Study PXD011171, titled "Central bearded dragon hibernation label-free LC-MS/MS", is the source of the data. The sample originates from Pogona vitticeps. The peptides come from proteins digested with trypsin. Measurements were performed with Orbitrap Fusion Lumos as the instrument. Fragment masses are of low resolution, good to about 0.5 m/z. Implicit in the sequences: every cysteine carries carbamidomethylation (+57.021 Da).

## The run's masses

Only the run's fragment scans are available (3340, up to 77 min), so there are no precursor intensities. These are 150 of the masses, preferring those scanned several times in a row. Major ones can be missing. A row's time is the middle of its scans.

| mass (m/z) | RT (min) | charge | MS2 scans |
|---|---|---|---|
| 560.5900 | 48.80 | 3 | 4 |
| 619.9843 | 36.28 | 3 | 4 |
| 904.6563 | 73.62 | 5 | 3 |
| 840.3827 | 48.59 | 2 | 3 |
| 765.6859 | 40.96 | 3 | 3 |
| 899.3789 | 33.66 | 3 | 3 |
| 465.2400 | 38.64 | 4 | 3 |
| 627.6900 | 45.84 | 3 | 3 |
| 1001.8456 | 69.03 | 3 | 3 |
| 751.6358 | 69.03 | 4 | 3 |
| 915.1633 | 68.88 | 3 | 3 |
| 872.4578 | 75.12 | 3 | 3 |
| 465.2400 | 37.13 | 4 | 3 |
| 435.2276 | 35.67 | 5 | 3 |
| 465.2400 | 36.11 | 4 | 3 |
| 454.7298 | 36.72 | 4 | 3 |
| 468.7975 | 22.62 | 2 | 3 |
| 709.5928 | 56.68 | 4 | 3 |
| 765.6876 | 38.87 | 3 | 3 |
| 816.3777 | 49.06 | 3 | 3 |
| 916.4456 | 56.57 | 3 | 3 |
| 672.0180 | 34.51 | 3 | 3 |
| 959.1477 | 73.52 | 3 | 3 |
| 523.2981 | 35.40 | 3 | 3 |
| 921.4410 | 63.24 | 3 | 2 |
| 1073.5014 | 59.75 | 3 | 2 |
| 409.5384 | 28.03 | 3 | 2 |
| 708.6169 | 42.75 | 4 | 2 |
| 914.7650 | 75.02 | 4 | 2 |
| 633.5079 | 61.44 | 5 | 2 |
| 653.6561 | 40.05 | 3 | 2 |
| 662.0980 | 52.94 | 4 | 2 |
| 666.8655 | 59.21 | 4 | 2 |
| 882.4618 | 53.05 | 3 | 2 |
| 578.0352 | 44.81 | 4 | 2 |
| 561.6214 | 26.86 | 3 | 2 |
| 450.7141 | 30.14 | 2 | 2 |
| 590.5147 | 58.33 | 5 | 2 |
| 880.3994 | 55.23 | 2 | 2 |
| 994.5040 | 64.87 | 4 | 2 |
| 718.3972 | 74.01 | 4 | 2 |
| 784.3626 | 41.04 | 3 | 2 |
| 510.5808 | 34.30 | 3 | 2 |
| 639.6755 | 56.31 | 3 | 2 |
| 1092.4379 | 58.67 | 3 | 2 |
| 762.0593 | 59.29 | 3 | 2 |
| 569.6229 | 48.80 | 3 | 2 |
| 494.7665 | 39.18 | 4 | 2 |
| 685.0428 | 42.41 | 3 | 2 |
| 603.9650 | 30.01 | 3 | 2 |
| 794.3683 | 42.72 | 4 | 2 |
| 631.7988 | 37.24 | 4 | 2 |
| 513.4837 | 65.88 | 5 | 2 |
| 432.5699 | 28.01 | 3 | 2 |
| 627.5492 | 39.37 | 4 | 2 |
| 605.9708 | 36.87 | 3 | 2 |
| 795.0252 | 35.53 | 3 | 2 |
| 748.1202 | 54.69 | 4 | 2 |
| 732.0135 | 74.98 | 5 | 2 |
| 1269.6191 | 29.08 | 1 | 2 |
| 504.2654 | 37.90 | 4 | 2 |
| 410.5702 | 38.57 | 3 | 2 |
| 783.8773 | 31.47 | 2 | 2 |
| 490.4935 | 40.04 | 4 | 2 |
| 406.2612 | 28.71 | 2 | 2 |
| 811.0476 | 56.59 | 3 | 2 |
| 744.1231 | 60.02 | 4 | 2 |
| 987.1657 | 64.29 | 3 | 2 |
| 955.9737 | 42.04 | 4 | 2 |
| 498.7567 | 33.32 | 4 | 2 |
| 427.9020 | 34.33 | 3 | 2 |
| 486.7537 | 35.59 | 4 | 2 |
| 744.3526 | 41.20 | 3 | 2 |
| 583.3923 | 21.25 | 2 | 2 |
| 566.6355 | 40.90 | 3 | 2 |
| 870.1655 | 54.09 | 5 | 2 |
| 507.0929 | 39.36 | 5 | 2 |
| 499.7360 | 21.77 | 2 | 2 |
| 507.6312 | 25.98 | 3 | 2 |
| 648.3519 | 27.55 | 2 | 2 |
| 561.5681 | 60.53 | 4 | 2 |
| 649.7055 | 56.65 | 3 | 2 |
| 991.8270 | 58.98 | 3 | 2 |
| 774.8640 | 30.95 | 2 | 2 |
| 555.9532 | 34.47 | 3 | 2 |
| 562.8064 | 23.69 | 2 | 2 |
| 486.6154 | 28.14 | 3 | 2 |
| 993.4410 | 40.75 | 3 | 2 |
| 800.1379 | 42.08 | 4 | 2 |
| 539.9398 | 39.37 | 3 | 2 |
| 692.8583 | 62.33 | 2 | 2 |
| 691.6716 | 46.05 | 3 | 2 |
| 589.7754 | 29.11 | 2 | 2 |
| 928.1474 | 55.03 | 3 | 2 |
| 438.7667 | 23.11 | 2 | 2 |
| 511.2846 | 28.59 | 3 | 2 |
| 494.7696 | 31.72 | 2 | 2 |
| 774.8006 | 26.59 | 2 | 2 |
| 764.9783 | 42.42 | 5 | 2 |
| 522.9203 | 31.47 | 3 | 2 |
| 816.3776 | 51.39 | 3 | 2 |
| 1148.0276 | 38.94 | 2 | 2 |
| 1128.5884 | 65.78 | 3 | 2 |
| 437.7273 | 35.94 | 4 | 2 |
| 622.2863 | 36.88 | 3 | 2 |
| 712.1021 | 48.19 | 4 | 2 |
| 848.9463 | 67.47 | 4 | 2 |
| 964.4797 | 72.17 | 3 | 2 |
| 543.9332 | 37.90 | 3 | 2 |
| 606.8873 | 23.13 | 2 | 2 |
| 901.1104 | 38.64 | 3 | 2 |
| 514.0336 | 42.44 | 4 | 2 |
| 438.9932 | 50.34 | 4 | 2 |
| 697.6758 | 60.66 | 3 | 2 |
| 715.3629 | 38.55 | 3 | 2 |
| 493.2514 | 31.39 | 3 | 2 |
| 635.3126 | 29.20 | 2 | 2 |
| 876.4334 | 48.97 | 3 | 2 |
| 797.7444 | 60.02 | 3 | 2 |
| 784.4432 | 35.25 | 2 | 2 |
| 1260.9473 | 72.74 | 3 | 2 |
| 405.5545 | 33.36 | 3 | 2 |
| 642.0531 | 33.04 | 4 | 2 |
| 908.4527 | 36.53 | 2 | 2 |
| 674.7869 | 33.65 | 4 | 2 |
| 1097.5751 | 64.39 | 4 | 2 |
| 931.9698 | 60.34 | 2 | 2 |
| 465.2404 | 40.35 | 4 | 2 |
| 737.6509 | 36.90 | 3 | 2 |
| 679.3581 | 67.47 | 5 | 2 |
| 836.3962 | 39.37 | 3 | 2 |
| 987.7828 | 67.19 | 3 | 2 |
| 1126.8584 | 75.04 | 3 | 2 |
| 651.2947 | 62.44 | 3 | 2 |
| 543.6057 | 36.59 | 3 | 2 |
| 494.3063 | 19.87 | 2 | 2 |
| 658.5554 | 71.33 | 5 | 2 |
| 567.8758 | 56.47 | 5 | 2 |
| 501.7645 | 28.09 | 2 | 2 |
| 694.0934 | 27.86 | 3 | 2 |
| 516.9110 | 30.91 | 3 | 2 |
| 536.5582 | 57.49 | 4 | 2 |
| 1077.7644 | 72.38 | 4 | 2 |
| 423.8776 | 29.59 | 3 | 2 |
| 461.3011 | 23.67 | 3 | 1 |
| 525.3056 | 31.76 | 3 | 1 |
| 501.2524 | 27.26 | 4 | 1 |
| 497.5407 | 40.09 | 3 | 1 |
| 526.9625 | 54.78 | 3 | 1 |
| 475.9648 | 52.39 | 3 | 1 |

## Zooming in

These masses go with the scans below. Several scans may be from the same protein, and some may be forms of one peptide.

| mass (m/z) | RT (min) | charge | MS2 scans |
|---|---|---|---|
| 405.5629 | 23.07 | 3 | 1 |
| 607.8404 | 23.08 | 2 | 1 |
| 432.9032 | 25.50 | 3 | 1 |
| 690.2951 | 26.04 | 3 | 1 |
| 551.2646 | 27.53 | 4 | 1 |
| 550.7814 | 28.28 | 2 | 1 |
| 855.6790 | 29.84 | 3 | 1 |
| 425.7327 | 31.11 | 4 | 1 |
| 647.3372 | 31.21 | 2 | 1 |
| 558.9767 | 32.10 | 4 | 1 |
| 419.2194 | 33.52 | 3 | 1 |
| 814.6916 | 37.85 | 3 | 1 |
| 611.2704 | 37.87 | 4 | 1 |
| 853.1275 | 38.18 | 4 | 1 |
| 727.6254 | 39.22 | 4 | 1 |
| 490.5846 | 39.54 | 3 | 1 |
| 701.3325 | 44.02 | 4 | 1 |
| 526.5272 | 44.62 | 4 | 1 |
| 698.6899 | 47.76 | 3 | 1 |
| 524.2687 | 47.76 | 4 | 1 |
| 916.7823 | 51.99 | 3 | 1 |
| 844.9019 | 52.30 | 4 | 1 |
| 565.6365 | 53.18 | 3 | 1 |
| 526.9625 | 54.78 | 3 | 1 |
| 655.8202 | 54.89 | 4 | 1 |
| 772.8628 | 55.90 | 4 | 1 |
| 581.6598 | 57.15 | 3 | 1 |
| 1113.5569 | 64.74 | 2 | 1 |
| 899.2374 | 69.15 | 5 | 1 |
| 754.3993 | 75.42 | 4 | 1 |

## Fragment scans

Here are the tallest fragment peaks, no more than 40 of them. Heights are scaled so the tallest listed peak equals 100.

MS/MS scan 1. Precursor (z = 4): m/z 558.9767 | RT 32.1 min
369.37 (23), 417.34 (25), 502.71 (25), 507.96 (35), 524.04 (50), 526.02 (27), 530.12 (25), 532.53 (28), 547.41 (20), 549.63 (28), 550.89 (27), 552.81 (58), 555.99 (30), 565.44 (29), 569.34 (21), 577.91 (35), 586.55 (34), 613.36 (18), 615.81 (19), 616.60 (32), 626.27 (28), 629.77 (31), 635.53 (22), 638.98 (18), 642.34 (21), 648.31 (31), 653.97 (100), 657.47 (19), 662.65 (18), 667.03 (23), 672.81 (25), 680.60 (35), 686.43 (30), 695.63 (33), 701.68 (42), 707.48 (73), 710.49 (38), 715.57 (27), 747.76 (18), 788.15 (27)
Likeliest peptide: LCNGERDCVDGSDEGPHCR (confidence 99%)
Peak labels: {"569.34": "y4", "626.27": "y5", "507.96": "y9++", "565.44": "y10++", "707.48": "y18+++", "552.81": "b9++", "638.98": "b11++"}

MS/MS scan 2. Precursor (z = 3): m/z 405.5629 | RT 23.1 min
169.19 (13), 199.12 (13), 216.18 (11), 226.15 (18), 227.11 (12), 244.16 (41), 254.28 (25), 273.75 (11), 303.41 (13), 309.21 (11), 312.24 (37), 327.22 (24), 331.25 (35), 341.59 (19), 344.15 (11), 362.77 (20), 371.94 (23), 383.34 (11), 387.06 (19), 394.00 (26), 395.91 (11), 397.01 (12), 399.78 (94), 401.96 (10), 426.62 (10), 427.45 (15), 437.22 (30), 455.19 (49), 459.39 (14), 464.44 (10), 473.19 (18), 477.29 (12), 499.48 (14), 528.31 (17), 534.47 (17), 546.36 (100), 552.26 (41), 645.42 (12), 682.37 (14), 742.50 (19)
Likeliest peptide: ESKQPVSKSPK (confidence 99%)
Peak labels: {"244.16": "y2", "331.25": "y3", "459.39": "y4", "546.36": "y5", "273.75": "y5++", "645.42": "y6", "216.18": "y6+++", "742.50": "y7", "371.94": "y7++", "473.19": "b4", "226.15": "y2-H2O", "199.12": "b2-H2O", "327.22": "b3-H2O", "455.19": "b4-H2O", "477.29": "b9-H2O++", "362.77": "y7-H2O++ or y10+++", "399.78": "precursor-H2O+++"}

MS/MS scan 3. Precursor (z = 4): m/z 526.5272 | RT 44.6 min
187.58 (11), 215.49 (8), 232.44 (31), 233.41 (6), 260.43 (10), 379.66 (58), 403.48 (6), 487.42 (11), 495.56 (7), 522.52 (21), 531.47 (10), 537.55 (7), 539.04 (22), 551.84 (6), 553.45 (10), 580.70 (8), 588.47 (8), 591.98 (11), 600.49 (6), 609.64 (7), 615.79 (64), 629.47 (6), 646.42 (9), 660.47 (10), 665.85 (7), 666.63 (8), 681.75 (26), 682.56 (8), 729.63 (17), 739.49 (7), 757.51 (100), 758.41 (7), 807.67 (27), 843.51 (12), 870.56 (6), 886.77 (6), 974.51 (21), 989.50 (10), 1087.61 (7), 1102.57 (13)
Likeliest peptide: CVADTVTKGGIMIPEKAQGK (confidence 99%)
Peak labels: {"403.48": "y4", "531.47": "y5", "660.47": "y6", "757.51": "y7", "379.66": "y7++", "870.56": "y8", "729.63": "y14++", "553.45": "y16+++", "591.98": "y17+++", "615.79": "y18+++", "260.43": "b2", "646.42": "b6", "989.50": "b10", "495.56": "b10++", "1102.57": "b11", "551.84": "b11++", "886.77": "b17++", "739.49": "y7-H2O", "232.44": "a2", "758.41": "y7 13C"}

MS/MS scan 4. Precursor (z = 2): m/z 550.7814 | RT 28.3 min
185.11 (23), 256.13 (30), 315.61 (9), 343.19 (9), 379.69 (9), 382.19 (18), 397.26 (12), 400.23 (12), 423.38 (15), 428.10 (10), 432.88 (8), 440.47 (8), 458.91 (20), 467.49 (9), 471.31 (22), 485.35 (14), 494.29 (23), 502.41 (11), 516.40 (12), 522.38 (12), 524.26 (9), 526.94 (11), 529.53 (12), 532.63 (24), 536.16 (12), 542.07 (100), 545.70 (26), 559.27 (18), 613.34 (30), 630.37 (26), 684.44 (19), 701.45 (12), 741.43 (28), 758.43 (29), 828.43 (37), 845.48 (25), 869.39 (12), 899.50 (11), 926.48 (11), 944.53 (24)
Likeliest peptide: [Acetyl]-AAASGAAGGGRGR (confidence 99%)
Peak labels: {"502.41": "y5", "559.27": "y6", "630.37": "y7", "701.45": "y8", "758.43": "y9", "379.69": "y9++", "845.48": "y10", "423.38": "y10++", "458.91": "y11++", "494.29": "y12++", "185.11": "b2", "256.13": "b3", "343.19": "b4", "400.23": "b5", "471.31": "b6", "869.39": "b11", "926.48": "b12", "613.34": "y7-NH3", "741.43": "y9-NH3", "828.43": "y10-NH3", "899.50": "y11-NH3", "382.19": "b5-H2O", "524.26": "b7-H2O", "485.35": "y5-NH3 or y12-H2O++", "542.07": "precursor-H2O++"}

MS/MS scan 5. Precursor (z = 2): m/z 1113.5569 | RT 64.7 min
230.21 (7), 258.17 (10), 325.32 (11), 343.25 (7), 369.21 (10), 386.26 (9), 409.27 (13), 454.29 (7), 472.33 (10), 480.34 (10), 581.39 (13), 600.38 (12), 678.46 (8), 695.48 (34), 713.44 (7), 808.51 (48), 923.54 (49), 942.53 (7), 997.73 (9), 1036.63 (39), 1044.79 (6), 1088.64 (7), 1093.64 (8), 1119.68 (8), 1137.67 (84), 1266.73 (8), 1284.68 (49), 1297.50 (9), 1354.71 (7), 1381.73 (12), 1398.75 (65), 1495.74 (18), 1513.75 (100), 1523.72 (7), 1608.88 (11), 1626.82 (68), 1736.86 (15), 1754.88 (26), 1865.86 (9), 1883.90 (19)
Likeliest peptide: LTQEQLDNFTLDINTAYAR (confidence 99%)
Peak labels: {"409.27": "y3", "480.34": "y4", "581.39": "y5", "808.51": "y7", "923.54": "y8", "1036.63": "y9", "1137.67": "y10", "1284.68": "y11", "1398.75": "y12", "1513.75": "y13", "1626.82": "y14", "1754.88": "y15", "1883.90": "y16", "343.25": "b3", "472.33": "b4", "600.38": "b5", "713.44": "b6", "942.53": "b8", "678.46": "y6-NH3", "1119.68": "y10-H2O", "1266.73": "y11-H2O", "1381.73": "y12-NH3", "1495.74": "y13-H2O", "1608.88": "y14-H2O", "1736.86": "y15-H2O", "997.73": "y17-H2O++", "325.32": "b3-H2O", "454.29": "b4-H2O", "695.48": "y6 or b6-H2O"}

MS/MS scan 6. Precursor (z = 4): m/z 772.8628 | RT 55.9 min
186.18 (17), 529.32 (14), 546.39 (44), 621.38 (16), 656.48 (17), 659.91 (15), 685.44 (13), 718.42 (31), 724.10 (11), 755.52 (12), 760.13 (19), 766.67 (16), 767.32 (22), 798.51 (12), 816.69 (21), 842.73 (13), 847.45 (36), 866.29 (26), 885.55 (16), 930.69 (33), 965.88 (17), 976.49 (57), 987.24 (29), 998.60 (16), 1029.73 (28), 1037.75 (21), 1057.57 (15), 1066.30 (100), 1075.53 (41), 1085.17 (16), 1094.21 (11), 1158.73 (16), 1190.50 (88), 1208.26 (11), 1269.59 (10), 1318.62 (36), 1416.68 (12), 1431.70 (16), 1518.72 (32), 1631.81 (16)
Likeliest peptide: QGFNVQVEQGAGEEAKFSDDWYKEAGAK (confidence 90%)
Peak labels: {"766.67": "y7", "1269.59": "y11", "1416.68": "y12", "965.88": "y17++", "1094.21": "y20++", "1208.26": "y22++", "186.18": "b2", "546.39": "b5", "1085.17": "y20-H2O++", "529.32": "b5-NH3", "656.48": "b6-H2O", "755.52": "b7-H2O", "885.55": "b8-NH3", "1158.73": "b11 or y21++"}

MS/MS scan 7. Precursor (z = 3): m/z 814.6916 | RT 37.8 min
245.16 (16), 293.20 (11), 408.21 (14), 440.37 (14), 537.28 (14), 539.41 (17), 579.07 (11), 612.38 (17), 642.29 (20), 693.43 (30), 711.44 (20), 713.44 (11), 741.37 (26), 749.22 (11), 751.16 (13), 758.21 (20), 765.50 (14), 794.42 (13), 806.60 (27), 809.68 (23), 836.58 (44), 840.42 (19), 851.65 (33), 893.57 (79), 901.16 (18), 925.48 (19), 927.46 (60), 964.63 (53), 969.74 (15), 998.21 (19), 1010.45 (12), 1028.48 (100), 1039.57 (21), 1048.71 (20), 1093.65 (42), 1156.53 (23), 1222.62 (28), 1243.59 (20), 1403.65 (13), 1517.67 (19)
Likeliest peptide: CGETGHVAINCSKTSEVNCYR (confidence 99%)
Peak labels: {"612.38": "y4", "711.44": "y5", "840.42": "y6", "927.46": "y7", "1028.48": "y8", "1156.53": "y9", "579.07": "y9++", "1243.59": "y10", "1403.65": "y11", "1517.67": "y12", "851.65": "y14++", "901.16": "y15++", "969.74": "y16++", "998.21": "y17++", "1048.71": "y18++", "642.29": "b6", "741.37": "b7", "925.48": "b9", "1039.57": "b10", "758.21": "b14++", "1010.45": "y8-H2O", "794.42": "b8-H2O", "713.44": "a7", "693.43": "y5-H2O or y11-H2O++"}

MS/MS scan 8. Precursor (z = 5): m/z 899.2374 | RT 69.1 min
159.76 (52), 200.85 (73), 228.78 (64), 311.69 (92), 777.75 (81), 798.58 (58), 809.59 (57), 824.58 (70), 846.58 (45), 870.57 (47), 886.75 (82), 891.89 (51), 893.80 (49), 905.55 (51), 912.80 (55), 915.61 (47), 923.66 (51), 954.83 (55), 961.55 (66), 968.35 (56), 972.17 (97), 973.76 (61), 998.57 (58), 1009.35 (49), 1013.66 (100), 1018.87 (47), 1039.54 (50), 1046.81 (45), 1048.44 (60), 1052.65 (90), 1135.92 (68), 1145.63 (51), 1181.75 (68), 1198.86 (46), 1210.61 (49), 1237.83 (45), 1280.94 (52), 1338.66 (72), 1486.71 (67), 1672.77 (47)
Likeliest peptide: NIIHGSDSVESAQKEINLWFKPSELVDFKSCAHDWIYE (confidence 90%)
Peak labels: {"824.58": "b8", "923.66": "b9", "1210.61": "b12", "1338.66": "b13", "798.58": "b15++", "1013.66": "b27+++", "905.55": "b9-H2O"}

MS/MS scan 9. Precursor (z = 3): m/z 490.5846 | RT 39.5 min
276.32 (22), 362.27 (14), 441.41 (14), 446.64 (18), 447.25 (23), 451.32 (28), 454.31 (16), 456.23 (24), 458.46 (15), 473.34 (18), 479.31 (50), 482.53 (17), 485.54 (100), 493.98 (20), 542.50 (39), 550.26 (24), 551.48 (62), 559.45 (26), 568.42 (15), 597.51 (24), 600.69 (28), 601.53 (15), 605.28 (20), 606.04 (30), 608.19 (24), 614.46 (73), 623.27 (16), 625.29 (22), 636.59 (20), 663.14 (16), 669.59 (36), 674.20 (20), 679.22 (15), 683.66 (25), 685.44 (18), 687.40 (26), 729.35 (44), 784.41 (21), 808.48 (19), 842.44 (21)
Likeliest peptide: NQEKKIDYFER (confidence 99%)
Peak labels: {"451.32": "y3", "729.35": "y5", "842.44": "y6", "485.54": "y7++", "550.26": "y8++", "669.59": "y10-H2O++", "614.46": "y4 or y9++"}

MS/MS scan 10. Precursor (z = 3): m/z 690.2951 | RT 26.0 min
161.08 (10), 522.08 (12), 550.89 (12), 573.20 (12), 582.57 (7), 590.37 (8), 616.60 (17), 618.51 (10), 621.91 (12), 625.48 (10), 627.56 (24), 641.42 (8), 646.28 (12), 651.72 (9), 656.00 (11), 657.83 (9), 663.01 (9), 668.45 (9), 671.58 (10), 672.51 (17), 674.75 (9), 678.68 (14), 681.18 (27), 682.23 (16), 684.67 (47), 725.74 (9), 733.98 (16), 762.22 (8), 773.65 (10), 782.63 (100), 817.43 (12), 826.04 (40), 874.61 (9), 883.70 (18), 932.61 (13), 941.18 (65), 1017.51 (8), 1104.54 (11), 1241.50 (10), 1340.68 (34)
Likeliest peptide: GMDDSPPKHSSNNESHSSR (confidence 99%)
Peak labels: {"573.20": "y5", "1017.51": "y9", "1104.54": "y10", "1241.50": "y11", "733.98": "y13++", "782.63": "y14++", "522.08": "y14+++", "826.04": "y15++", "883.70": "y16++", "941.18": "y17++", "671.58": "y18+++", "627.56": "b12++", "874.61": "y16-H2O++", "618.51": "b12-H2O++", "161.08": "a2"}

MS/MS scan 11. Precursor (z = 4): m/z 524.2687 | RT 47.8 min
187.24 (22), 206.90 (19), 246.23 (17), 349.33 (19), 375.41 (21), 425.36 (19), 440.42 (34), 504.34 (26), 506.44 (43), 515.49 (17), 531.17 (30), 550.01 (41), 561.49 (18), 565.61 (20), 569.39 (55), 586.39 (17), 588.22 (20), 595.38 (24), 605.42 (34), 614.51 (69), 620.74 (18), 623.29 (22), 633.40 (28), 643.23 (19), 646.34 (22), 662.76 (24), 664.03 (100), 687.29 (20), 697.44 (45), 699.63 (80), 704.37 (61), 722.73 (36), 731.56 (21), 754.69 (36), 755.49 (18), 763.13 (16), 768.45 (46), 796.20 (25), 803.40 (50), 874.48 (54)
Likeliest peptide: LRGIEQAVESHAVAEEEAR (confidence 99%)
Peak labels: {"246.23": "y2", "504.34": "y4", "633.40": "y5", "704.37": "y6", "803.40": "y7", "874.48": "y8", "506.44": "y9++", "550.01": "y10++", "614.51": "y11++", "664.03": "y12++", "699.63": "y13++", "440.42": "b4", "569.39": "b5", "697.44": "b6", "349.33": "b6++", "768.45": "b7", "646.34": "b12++", "731.56": "b14++", "796.20": "b15++", "531.17": "b15+++"}

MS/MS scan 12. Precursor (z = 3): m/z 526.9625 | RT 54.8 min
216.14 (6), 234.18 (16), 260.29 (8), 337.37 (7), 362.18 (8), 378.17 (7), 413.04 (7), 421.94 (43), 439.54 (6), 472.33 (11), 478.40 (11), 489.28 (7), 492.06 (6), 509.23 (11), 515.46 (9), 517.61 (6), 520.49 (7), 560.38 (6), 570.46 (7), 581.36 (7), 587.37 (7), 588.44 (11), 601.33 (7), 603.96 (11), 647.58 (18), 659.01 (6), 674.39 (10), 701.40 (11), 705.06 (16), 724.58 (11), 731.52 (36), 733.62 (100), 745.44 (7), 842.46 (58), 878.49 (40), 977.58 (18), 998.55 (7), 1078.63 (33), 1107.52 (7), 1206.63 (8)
Likeliest peptide: IGDSKTVFGSDLVLK (confidence 99%)
Peak labels: {"260.29": "y2", "472.33": "y4", "587.37": "y5", "674.39": "y6", "731.52": "y7", "878.49": "y8", "977.58": "y9", "1078.63": "y10", "1206.63": "y11", "603.96": "y11++", "647.58": "y12++", "705.06": "y13++", "733.62": "y14++", "701.40": "b7", "1107.52": "b11", "570.46": "y5-NH3", "724.58": "y14-H2O++"}

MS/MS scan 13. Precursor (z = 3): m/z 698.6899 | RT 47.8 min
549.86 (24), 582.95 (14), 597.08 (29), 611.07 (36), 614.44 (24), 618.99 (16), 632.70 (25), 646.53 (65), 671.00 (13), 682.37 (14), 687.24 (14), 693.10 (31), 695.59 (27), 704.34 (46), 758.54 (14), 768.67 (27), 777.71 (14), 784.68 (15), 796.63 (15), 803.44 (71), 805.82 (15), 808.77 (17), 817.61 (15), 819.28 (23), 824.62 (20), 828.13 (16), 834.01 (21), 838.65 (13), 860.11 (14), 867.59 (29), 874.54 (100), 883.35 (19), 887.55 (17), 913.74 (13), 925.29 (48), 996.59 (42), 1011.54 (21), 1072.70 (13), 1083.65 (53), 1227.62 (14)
Same neutral mass as scan 11, at another charge and at about the same time. Shared peaks include scan 11's b12++, y6, y7, y8, y10++ and y11++.
Likeliest peptide: LRGIEQAVESHAVAEEEAR (confidence 99%)
Peak labels: {"704.34": "y6", "803.44": "y7", "874.54": "y8", "1011.54": "y9", "549.86": "y10++", "1227.62": "y11", "614.44": "y11++", "828.13": "y15++", "867.59": "b8", "996.59": "b9", "1083.65": "b10", "611.07": "b11++", "646.53": "b12++", "925.29": "b17++", "693.10": "precursor-H2O+++"}

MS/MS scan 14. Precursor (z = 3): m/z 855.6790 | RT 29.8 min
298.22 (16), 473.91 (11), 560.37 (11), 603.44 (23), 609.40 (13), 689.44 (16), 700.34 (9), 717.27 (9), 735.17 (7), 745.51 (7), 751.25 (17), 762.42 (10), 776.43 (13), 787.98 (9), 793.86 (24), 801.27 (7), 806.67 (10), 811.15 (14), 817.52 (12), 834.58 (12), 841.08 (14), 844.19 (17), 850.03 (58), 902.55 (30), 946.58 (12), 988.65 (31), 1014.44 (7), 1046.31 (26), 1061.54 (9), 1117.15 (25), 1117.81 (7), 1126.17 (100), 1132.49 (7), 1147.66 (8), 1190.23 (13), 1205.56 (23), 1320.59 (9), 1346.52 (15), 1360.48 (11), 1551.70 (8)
Likeliest peptide: WKCDGDHDCADGSDEKECKPR (confidence 99%)
Peak labels: {"560.37": "y4", "689.44": "y5", "817.52": "y6", "946.58": "y7", "473.91": "y7++", "1061.54": "y8", "1205.56": "y10", "603.44": "y10++", "1320.59": "y11", "1551.70": "y13", "776.43": "y13++", "902.55": "y15++", "988.65": "y17++", "1046.31": "y18++", "1126.17": "y19++", "751.25": "y19+++", "1190.23": "y20++", "793.86": "y20+++", "762.42": "b6", "1014.44": "b8", "1360.48": "b11", "1147.66": "b19++", "1117.15": "y19-H2O++", "298.22": "b2-NH3", "700.34": "b12-H2O++", "801.27": "b14-H2O++", "850.03": "precursor-H2O+++"}

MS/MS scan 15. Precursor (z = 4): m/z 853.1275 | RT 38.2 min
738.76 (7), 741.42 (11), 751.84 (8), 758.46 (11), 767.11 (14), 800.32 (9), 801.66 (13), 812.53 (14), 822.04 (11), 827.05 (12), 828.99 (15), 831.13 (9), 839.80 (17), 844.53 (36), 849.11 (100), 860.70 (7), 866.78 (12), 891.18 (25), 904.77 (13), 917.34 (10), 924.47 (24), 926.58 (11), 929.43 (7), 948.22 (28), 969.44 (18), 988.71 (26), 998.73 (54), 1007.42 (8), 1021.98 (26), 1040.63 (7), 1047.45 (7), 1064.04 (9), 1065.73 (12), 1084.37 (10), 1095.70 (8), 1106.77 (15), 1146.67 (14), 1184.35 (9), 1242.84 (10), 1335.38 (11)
Relative to scan 7, the neutral mass is about 967.43 Da heavier. Recurring here: that scan's b7 and b14++. Moved by the same mass, divided by the ion's charge: that scan's y14++ to 1335.38 (y23++ here).
Likeliest peptide: CGETGHVAINCSKTSEVNCYRCGESGHLAR (confidence 90%)
Peak labels: {"904.77": "y15++", "948.22": "y16++", "998.73": "y17++", "1335.38": "y23++", "1021.98": "y27+++", "741.42": "b7", "812.53": "b8", "758.46": "b14++", "866.78": "b16++ or y22+++", "969.44": "y9-NH3 or y25+++"}

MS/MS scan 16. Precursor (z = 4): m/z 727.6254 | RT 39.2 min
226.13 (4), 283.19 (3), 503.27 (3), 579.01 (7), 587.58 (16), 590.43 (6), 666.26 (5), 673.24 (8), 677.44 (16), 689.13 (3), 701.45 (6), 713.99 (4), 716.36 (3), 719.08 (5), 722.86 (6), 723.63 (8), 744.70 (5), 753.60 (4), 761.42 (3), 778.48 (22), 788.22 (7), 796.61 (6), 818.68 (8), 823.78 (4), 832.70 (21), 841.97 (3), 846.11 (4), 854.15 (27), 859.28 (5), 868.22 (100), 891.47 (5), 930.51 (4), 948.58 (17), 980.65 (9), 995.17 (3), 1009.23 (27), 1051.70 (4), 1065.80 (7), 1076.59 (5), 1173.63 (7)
Likeliest peptide: TNRAQPQAPRQQESAAPQGLTSSTLNR (confidence 99%)
Peak labels: {"503.27": "y4", "590.43": "y5", "677.44": "y6", "778.48": "y7", "891.47": "y8", "948.58": "y9", "1076.59": "y10", "1173.63": "y11", "587.58": "y11++", "796.61": "b7", "689.13": "b12++", "753.60": "b13++", "832.70": "b15++", "868.22": "b16++", "980.65": "b18++", "1009.23": "b19++", "673.24": "b19+++", "1065.80": "b20++", "761.42": "y7-NH3"}

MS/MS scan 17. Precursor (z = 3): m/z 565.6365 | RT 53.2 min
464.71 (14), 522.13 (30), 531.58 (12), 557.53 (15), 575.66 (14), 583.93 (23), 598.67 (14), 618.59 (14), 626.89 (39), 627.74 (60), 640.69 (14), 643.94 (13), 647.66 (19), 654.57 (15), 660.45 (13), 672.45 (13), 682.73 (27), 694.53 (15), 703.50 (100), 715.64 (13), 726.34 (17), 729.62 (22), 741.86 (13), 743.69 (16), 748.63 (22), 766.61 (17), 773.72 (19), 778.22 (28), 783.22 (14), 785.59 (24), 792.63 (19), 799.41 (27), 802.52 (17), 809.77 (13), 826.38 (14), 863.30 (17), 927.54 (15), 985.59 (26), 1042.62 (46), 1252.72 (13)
Likeliest peptide: IEAEPLGPDLEDLKR (confidence 90%)
Peak labels: {"531.58": "y4", "660.45": "y5", "773.72": "y6", "985.59": "y8", "1042.62": "y9", "1252.72": "y11", "626.89": "y11++", "640.69": "b12++"}

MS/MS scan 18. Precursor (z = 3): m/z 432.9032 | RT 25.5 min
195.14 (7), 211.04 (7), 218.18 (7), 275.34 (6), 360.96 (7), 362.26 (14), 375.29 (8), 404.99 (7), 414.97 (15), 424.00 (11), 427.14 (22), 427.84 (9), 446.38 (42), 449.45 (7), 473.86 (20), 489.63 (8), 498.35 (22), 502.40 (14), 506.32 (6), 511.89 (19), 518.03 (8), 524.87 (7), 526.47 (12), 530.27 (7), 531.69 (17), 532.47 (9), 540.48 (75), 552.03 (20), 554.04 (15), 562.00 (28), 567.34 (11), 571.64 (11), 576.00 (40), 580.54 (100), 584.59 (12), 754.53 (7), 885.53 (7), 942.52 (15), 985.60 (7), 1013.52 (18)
Likeliest peptide: HGKRVQANMGAK (confidence 99%)
Peak labels: {"218.18": "y2", "275.34": "y3", "552.03": "y10++", "580.54": "y11++", "195.14": "b2", "446.38": "b8++", "511.89": "b9++", "540.48": "b10++", "576.00": "b11++", "427.14": "precursor-H2O+++"}

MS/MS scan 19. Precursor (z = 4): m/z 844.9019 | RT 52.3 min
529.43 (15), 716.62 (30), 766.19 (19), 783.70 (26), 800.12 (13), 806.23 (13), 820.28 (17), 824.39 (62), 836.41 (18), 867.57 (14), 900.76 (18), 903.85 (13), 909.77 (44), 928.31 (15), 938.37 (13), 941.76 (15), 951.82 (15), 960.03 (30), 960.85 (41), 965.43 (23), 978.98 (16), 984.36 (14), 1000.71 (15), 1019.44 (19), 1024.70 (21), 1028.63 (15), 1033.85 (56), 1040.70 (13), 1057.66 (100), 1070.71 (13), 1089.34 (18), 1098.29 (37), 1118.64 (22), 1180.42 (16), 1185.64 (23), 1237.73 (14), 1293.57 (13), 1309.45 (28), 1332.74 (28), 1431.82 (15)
Likeliest peptide: TEDGTANAGSDYEFTEGTVVFKPGETQKEIR (confidence 90%)
Peak labels: {"960.85": "y8", "1057.66": "y9", "529.43": "y9++", "1185.64": "y10", "1332.74": "y11", "1431.82": "y12", "716.62": "y12++", "766.19": "y13++", "909.77": "y16++", "960.03": "y17++", "1033.85": "y18++", "1098.29": "y19++", "1309.45": "y23++", "1019.44": "b11", "1024.70": "y18-H2O++ or b29-H2O+++"}

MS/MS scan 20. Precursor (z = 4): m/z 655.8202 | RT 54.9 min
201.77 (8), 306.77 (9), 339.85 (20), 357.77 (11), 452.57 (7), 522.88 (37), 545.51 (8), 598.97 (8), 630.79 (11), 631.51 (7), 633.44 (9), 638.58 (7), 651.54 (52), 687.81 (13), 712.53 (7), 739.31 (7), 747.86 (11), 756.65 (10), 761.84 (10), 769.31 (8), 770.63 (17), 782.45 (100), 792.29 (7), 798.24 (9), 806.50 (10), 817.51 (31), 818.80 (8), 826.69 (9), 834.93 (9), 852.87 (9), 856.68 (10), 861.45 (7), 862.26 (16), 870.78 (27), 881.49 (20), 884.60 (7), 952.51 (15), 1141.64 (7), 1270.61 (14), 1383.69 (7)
Likeliest peptide: EVQIEQEKKVEEAQAVMESEMR (confidence 90%)
Peak labels: {"782.45": "y6", "881.49": "y7", "952.51": "y8", "818.80": "y14++", "798.24": "y20+++", "834.93": "b14++", "870.78": "b15++", "633.44": "y5-H2O", "861.45": "b15-H2O++"}

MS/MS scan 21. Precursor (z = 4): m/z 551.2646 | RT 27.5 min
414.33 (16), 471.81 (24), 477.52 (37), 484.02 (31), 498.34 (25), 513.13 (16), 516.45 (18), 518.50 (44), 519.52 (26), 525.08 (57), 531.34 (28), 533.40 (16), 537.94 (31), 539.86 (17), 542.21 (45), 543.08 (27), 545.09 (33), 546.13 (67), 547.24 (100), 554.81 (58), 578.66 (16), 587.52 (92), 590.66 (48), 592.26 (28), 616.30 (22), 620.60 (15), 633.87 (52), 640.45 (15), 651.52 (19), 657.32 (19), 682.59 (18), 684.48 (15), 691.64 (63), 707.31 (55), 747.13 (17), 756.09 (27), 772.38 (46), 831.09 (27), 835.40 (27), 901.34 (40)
Likeliest peptide: RGEAQDDEKPIQKDDSNTR (confidence 99%)
Peak labels: {"592.26": "y5", "707.31": "y6", "835.40": "y7", "587.52": "y10++", "651.52": "y11++", "831.09": "y14++", "542.21": "b5", "657.32": "b6", "772.38": "b7", "901.34": "b8", "684.48": "b12++", "537.94": "b14+++", "620.60": "b11++ or y16+++"}

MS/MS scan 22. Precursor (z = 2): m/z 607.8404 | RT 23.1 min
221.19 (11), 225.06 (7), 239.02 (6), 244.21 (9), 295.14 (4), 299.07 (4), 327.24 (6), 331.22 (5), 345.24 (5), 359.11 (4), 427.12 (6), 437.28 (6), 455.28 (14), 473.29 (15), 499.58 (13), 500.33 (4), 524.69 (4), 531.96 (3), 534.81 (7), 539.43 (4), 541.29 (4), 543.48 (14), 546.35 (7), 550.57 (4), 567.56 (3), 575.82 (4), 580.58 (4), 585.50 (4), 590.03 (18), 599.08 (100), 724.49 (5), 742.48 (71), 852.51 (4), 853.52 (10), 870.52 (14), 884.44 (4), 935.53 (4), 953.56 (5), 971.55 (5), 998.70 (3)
Same neutral mass as scan 2, at another charge and at about the same time. Shared peaks include scan 2's b4, y2, y3, y5 and y7.
Likeliest peptide: ESKQPVSKSPK (confidence 99%)
Peak labels: {"244.21": "y2", "331.22": "y3", "546.35": "y5", "742.48": "y7", "870.52": "y8", "998.70": "y9", "543.48": "y10++", "345.24": "b3", "473.29": "b4", "884.44": "b8", "971.55": "b9", "724.49": "y7-H2O", "852.51": "y8-H2O", "853.52": "y8-NH3", "327.24": "b3-H2O", "455.28": "b4-H2O", "953.56": "b9-H2O", "599.08": "precursor-H2O++"}

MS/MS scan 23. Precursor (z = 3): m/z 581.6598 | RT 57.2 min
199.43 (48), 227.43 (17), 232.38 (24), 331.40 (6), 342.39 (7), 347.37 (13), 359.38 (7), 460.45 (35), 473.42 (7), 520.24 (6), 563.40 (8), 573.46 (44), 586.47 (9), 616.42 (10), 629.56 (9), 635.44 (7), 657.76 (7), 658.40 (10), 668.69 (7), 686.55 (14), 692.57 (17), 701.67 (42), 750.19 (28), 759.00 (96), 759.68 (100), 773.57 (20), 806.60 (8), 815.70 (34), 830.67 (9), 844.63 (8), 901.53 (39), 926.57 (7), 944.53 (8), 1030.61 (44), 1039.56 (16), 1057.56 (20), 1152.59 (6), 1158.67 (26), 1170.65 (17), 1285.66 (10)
Likeliest peptide: LIDSGVKEGASLLLDGR (confidence 99%)
Peak labels: {"232.38": "y2", "347.37": "y3", "460.45": "y4", "573.46": "y5", "686.55": "y6", "773.57": "y7", "844.63": "y8", "901.53": "y9", "1030.61": "y10", "1158.67": "y11", "629.56": "y12++", "701.67": "y14++", "759.00": "y15++", "815.70": "y16++", "227.43": "b2", "342.39": "b3", "1057.56": "b11", "1170.65": "b12", "668.69": "y6-H2O", "692.57": "y14-H2O++", "750.19": "y15-H2O++", "806.60": "y16-H2O++", "1039.56": "b11-H2O", "520.24": "b11-H2O++", "199.43": "a2"}

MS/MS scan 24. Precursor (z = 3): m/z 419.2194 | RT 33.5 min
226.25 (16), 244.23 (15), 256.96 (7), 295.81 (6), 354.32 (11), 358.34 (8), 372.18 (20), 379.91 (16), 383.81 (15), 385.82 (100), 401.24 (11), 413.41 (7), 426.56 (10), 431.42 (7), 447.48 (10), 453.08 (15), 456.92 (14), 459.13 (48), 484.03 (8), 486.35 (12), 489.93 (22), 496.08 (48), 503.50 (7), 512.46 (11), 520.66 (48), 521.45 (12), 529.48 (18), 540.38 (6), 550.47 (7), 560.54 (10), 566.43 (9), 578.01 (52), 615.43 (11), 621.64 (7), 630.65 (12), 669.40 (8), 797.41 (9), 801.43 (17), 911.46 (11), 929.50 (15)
Likeliest peptide: TPQQWEKNPK (confidence 99%)
Peak labels: {"244.23": "y2", "358.34": "y3", "486.35": "y4", "615.43": "y5", "801.43": "y6", "401.24": "y6++", "929.50": "y7", "529.48": "y8++", "578.01": "y9++", "226.25": "y2-H2O", "911.46": "y7-H2O", "385.82": "b6++ or y9+++", "413.41": "precursor-H2O+++"}

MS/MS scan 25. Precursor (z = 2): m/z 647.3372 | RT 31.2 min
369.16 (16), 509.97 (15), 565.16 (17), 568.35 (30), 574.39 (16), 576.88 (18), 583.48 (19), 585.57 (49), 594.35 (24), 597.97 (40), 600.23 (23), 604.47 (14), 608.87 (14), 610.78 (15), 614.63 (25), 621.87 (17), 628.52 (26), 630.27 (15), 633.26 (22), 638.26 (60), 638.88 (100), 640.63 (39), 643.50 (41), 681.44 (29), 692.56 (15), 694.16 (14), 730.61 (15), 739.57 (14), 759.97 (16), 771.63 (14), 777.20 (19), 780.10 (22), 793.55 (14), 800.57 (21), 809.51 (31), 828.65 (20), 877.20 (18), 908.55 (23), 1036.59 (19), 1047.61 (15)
Likeliest peptide: QEQVQLHQQR (confidence 99%)
Peak labels: {"568.35": "y4", "681.44": "y5", "809.51": "y6", "908.55": "y7", "1036.59": "y8", "583.48": "y9++", "369.16": "b3-NH3", "638.26": "precursor-H2O++"}

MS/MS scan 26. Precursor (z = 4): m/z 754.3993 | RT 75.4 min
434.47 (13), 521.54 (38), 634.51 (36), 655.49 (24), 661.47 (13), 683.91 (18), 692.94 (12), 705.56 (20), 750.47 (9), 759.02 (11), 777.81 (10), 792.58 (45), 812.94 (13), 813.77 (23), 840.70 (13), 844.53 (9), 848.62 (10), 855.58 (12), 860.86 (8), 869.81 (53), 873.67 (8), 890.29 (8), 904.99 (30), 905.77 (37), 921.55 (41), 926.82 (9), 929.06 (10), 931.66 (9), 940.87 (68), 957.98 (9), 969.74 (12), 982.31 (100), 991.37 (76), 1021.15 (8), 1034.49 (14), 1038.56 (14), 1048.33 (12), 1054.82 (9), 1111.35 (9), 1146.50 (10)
Likeliest peptide: LAQQEKEEQERIAALAATLESALSSTAR (confidence 90%)
Peak labels: {"434.47": "y4", "521.54": "y5", "634.51": "y6", "705.56": "y7", "792.58": "y8", "921.55": "y9", "1034.49": "y10", "777.81": "b13++", "812.94": "b14++", "869.81": "b15++", "904.99": "b16++", "940.87": "b17++", "991.37": "b18++", "661.47": "b18+++", "931.66": "b17-H2O++", "982.31": "b18-H2O++"}

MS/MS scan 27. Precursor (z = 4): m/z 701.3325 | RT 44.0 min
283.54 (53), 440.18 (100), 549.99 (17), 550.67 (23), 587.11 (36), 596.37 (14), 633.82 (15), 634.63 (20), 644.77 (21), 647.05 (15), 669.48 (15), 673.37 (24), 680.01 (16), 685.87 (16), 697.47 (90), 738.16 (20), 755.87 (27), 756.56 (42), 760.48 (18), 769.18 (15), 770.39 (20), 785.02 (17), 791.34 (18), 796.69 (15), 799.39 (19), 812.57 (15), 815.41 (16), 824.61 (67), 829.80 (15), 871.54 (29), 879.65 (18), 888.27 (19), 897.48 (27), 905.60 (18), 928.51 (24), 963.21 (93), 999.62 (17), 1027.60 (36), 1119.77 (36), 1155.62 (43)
Likeliest peptide: LPFREVEGVQHDESGEDTPDYRAR (confidence 99%)
Peak labels: {"283.54": "y4++", "440.18": "y7++", "633.82": "y11++", "755.87": "y13++", "824.61": "y14++", "549.99": "y14+++", "888.27": "y15++", "644.77": "y17+++", "871.54": "b7", "928.51": "b8", "1027.60": "b9", "1155.62": "b10", "647.05": "b11++", "769.18": "b13++", "812.57": "b14++", "905.60": "b16++", "963.21": "b17++", "1119.77": "b20++", "879.65": "y15-H2O++", "999.62": "a9"}

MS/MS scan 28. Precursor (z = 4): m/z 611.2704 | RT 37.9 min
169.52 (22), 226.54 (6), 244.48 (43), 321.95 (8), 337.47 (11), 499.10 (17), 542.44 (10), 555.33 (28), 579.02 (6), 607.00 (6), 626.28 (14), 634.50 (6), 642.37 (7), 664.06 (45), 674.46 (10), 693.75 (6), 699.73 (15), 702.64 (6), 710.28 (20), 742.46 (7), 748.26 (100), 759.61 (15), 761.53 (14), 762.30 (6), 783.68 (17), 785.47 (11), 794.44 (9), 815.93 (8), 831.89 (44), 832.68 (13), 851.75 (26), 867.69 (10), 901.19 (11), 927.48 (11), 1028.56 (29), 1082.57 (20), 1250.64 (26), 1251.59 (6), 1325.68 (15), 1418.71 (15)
The same neutral mass as scan 7, in a different charge state and at about the same time. Recurring here: that scan's b6, y7, y8, y9++, y14++ and y15++.
Likeliest peptide: CGETGHVAINCSKTSEVNCYR (confidence 99%)
Peak labels: {"169.52": "y2++", "927.48": "y7", "1028.56": "y8", "579.02": "y9++", "759.61": "y12++", "815.93": "y13++", "851.75": "y14++", "901.19": "y15++", "742.46": "y19+++", "761.53": "y20+++", "642.37": "b6", "321.95": "b6++", "794.44": "b8-H2O", "699.73": "y18+++ or b13-NH3++", "607.00": "precursor-H2O++++"}

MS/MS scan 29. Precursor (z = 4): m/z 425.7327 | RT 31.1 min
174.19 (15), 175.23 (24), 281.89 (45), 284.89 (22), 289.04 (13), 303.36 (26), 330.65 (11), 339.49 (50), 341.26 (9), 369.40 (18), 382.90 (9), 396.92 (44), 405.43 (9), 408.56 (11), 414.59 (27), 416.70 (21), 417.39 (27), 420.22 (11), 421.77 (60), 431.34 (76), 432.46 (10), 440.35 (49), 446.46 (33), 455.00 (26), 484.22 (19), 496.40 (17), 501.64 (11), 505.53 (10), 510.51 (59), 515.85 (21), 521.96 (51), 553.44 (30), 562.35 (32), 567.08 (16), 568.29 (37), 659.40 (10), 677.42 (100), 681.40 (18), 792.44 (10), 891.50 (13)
Likeliest peptide: HIRQEQVQLHQQR (confidence 99%)
Peak labels: {"175.23": "y1", "303.36": "y2", "431.34": "y3", "568.29": "y4", "284.89": "y4++", "681.40": "y5", "405.43": "y6++", "455.00": "y7++", "484.22": "y11+++", "521.96": "y12+++", "792.44": "b6", "396.92": "b6++", "891.50": "b7", "446.46": "b7++", "510.51": "b8++", "567.08": "b9++", "432.46": "y3 13C"}

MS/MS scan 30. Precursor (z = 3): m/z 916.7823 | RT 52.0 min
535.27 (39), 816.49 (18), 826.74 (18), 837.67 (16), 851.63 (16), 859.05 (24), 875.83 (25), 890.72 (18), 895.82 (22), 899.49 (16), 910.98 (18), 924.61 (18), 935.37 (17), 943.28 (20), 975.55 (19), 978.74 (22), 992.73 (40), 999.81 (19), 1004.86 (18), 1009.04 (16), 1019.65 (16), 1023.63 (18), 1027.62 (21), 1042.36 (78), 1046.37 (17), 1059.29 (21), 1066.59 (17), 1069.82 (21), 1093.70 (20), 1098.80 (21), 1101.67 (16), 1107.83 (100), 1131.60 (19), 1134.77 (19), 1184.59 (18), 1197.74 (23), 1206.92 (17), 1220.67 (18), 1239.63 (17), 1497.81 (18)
Likeliest peptide: TITSQWKEEDATVARPAVVMPTM[Oxidation]GN (confidence 90%)
Peak labels: {"535.27": "y5", "935.37": "y9", "859.05": "b15++", "943.28": "b17++", "992.73": "b18++", "1042.36": "b19++", "1107.83": "b20++", "1206.92": "b22++", "1098.80": "b20-H2O++", "1197.74": "b22-H2O++", "910.98": "precursor-H2O+++"}

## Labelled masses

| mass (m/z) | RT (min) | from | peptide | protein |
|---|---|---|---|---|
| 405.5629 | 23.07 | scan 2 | ESKQPVSKSPK | IMMT |
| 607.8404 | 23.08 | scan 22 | ESKQPVSKSPK | IMMT |
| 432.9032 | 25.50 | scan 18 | HGKRVQANMGAK | ALDH6A1 |
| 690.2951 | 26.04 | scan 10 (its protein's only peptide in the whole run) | GMDDSPPKHSSNNESHSSR | PTDSS1 (rests on one peptide) |
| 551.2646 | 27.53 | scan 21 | RGEAQDDEKPIQKDDSNTR | EIF3A |
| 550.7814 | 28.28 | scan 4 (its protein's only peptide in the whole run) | [Acetyl]-AAASGAAGGGRGR | MRPL15 (rests on one peptide) |
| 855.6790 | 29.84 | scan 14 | WKCDGDHDCADGSDEKECKPR | LRP1 |
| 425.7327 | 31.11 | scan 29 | HIRQEQVQLHQQR | DMD |
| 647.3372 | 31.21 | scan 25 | QEQVQLHQQR | DMD |
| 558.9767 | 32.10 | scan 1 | LCNGERDCVDGSDEGPHCR | LRP1 |
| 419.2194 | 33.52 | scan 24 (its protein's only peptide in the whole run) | TPQQWEKNPK | BOLA1 (rests on one peptide) |
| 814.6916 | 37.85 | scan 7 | CGETGHVAINCSKTSEVNCYR | CNBP |
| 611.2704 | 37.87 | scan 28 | CGETGHVAINCSKTSEVNCYR | CNBP |
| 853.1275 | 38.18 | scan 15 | CGETGHVAINCSKTSEVNCYRCGESGHLAR | CNBP |
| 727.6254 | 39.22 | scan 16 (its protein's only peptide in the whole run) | TNRAQPQAPRQQESAAPQGLTSSTLNR | ESAM (rests on one peptide) |
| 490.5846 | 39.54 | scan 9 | NQEKKIDYFER | EIF3A |
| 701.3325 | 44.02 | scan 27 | LPFREVEGVQHDESGEDTPDYRAR | FGA |
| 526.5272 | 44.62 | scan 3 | CVADTVTKGGIMIPEKAQGK | HSPE1 |
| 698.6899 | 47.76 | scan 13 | LRGIEQAVESHAVAEEEAR | IMMT |
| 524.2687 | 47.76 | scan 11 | LRGIEQAVESHAVAEEEAR | IMMT |
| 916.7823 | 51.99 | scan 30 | TITSQWKEEDATVARPAVVMPTM[Oxidation]GN | ALDH6A1 |
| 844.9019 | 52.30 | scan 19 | TEDGTANAGSDYEFTEGTVVFKPGETQKEIR | SLC8A1 |
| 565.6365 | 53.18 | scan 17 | IEAEPLGPDLEDLKR | DMD |
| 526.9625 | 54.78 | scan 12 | IGDSKTVFGSDLVLK | proton-translocating NAD(P)(+) transhydrogenase (A0A6J0TE31) |
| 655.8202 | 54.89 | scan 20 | EVQIEQEKKVEEAQAVMESEMR | IMMT |
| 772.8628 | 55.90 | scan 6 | QGFNVQVEQGAGEEAKFSDDWYKEAGAK | proton-translocating NAD(P)(+) transhydrogenase (A0A6J0TE31) |
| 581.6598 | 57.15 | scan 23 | LIDSGVKEGASLLLDGR | ALDH6A1 |
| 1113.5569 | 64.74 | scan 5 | LTQEQLDNFTLDINTAYAR | IMMT |
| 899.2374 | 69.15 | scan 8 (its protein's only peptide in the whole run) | NIIHGSDSVESAQKEINLWFKPSELVDFKSCAHDWIYE | Nucleoside diphosphate kinase (A0A6J0VCH7) (rests on one peptide) |
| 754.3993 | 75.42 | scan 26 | LAQQEKEEQERIAALAATLESALSSTAR | IMMT |

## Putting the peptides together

- Scans 1 and 14: 2 peptides of Prolow-density lipoprotein receptor-related protein 1 isoform X1 (LRP1, A0A6J0SDP0). These scans cover residues 172-190 and 3664-3684 of its 4619 residues.
- Scans 2, 5, 11, 13, 20, 22 and 26: 5 peptides of MICOS complex subunit MIC60 (IMMT, A0A6J0TVT4). These scans cover residues 118-128, 202-229, 455-476 and 523-560 of its 752 residues.
- Scans 6 and 12: 2 peptides of proton-translocating NAD(P)(+) transhydrogenase (LOC110077267, A0A6J0TE31). These scans cover residues 81-123 of its 1083 residues.
- Scans 7, 15 and 28: 2 peptides of CCHC-type zinc finger nucleic acid binding protein (CNBP, A0A6J0UBS2). These scans cover residues 134-163 of its 171 residues.
- Scans 9 and 21: 2 peptides of Eukaryotic translation initiation factor 3 subunit A (EIF3A, A0ABM5G1Q7). These scans cover residues 690-700 and 920-938 of its 1446 residues.
- Scans 17, 25 and 29: 3 peptides of Dystrophin (DMD, A0ABM5FY71). These scans cover residues 282-294 and 498-512 of its 3718 residues.
- Scans 18, 23 and 30: 3 peptides of methylmalonate-semialdehyde dehydrogenase (CoA acylating) (ALDH6A1, A0A6J0UXF8). These scans cover residues 278-289, 372-388 and 513-537 of its 537 residues.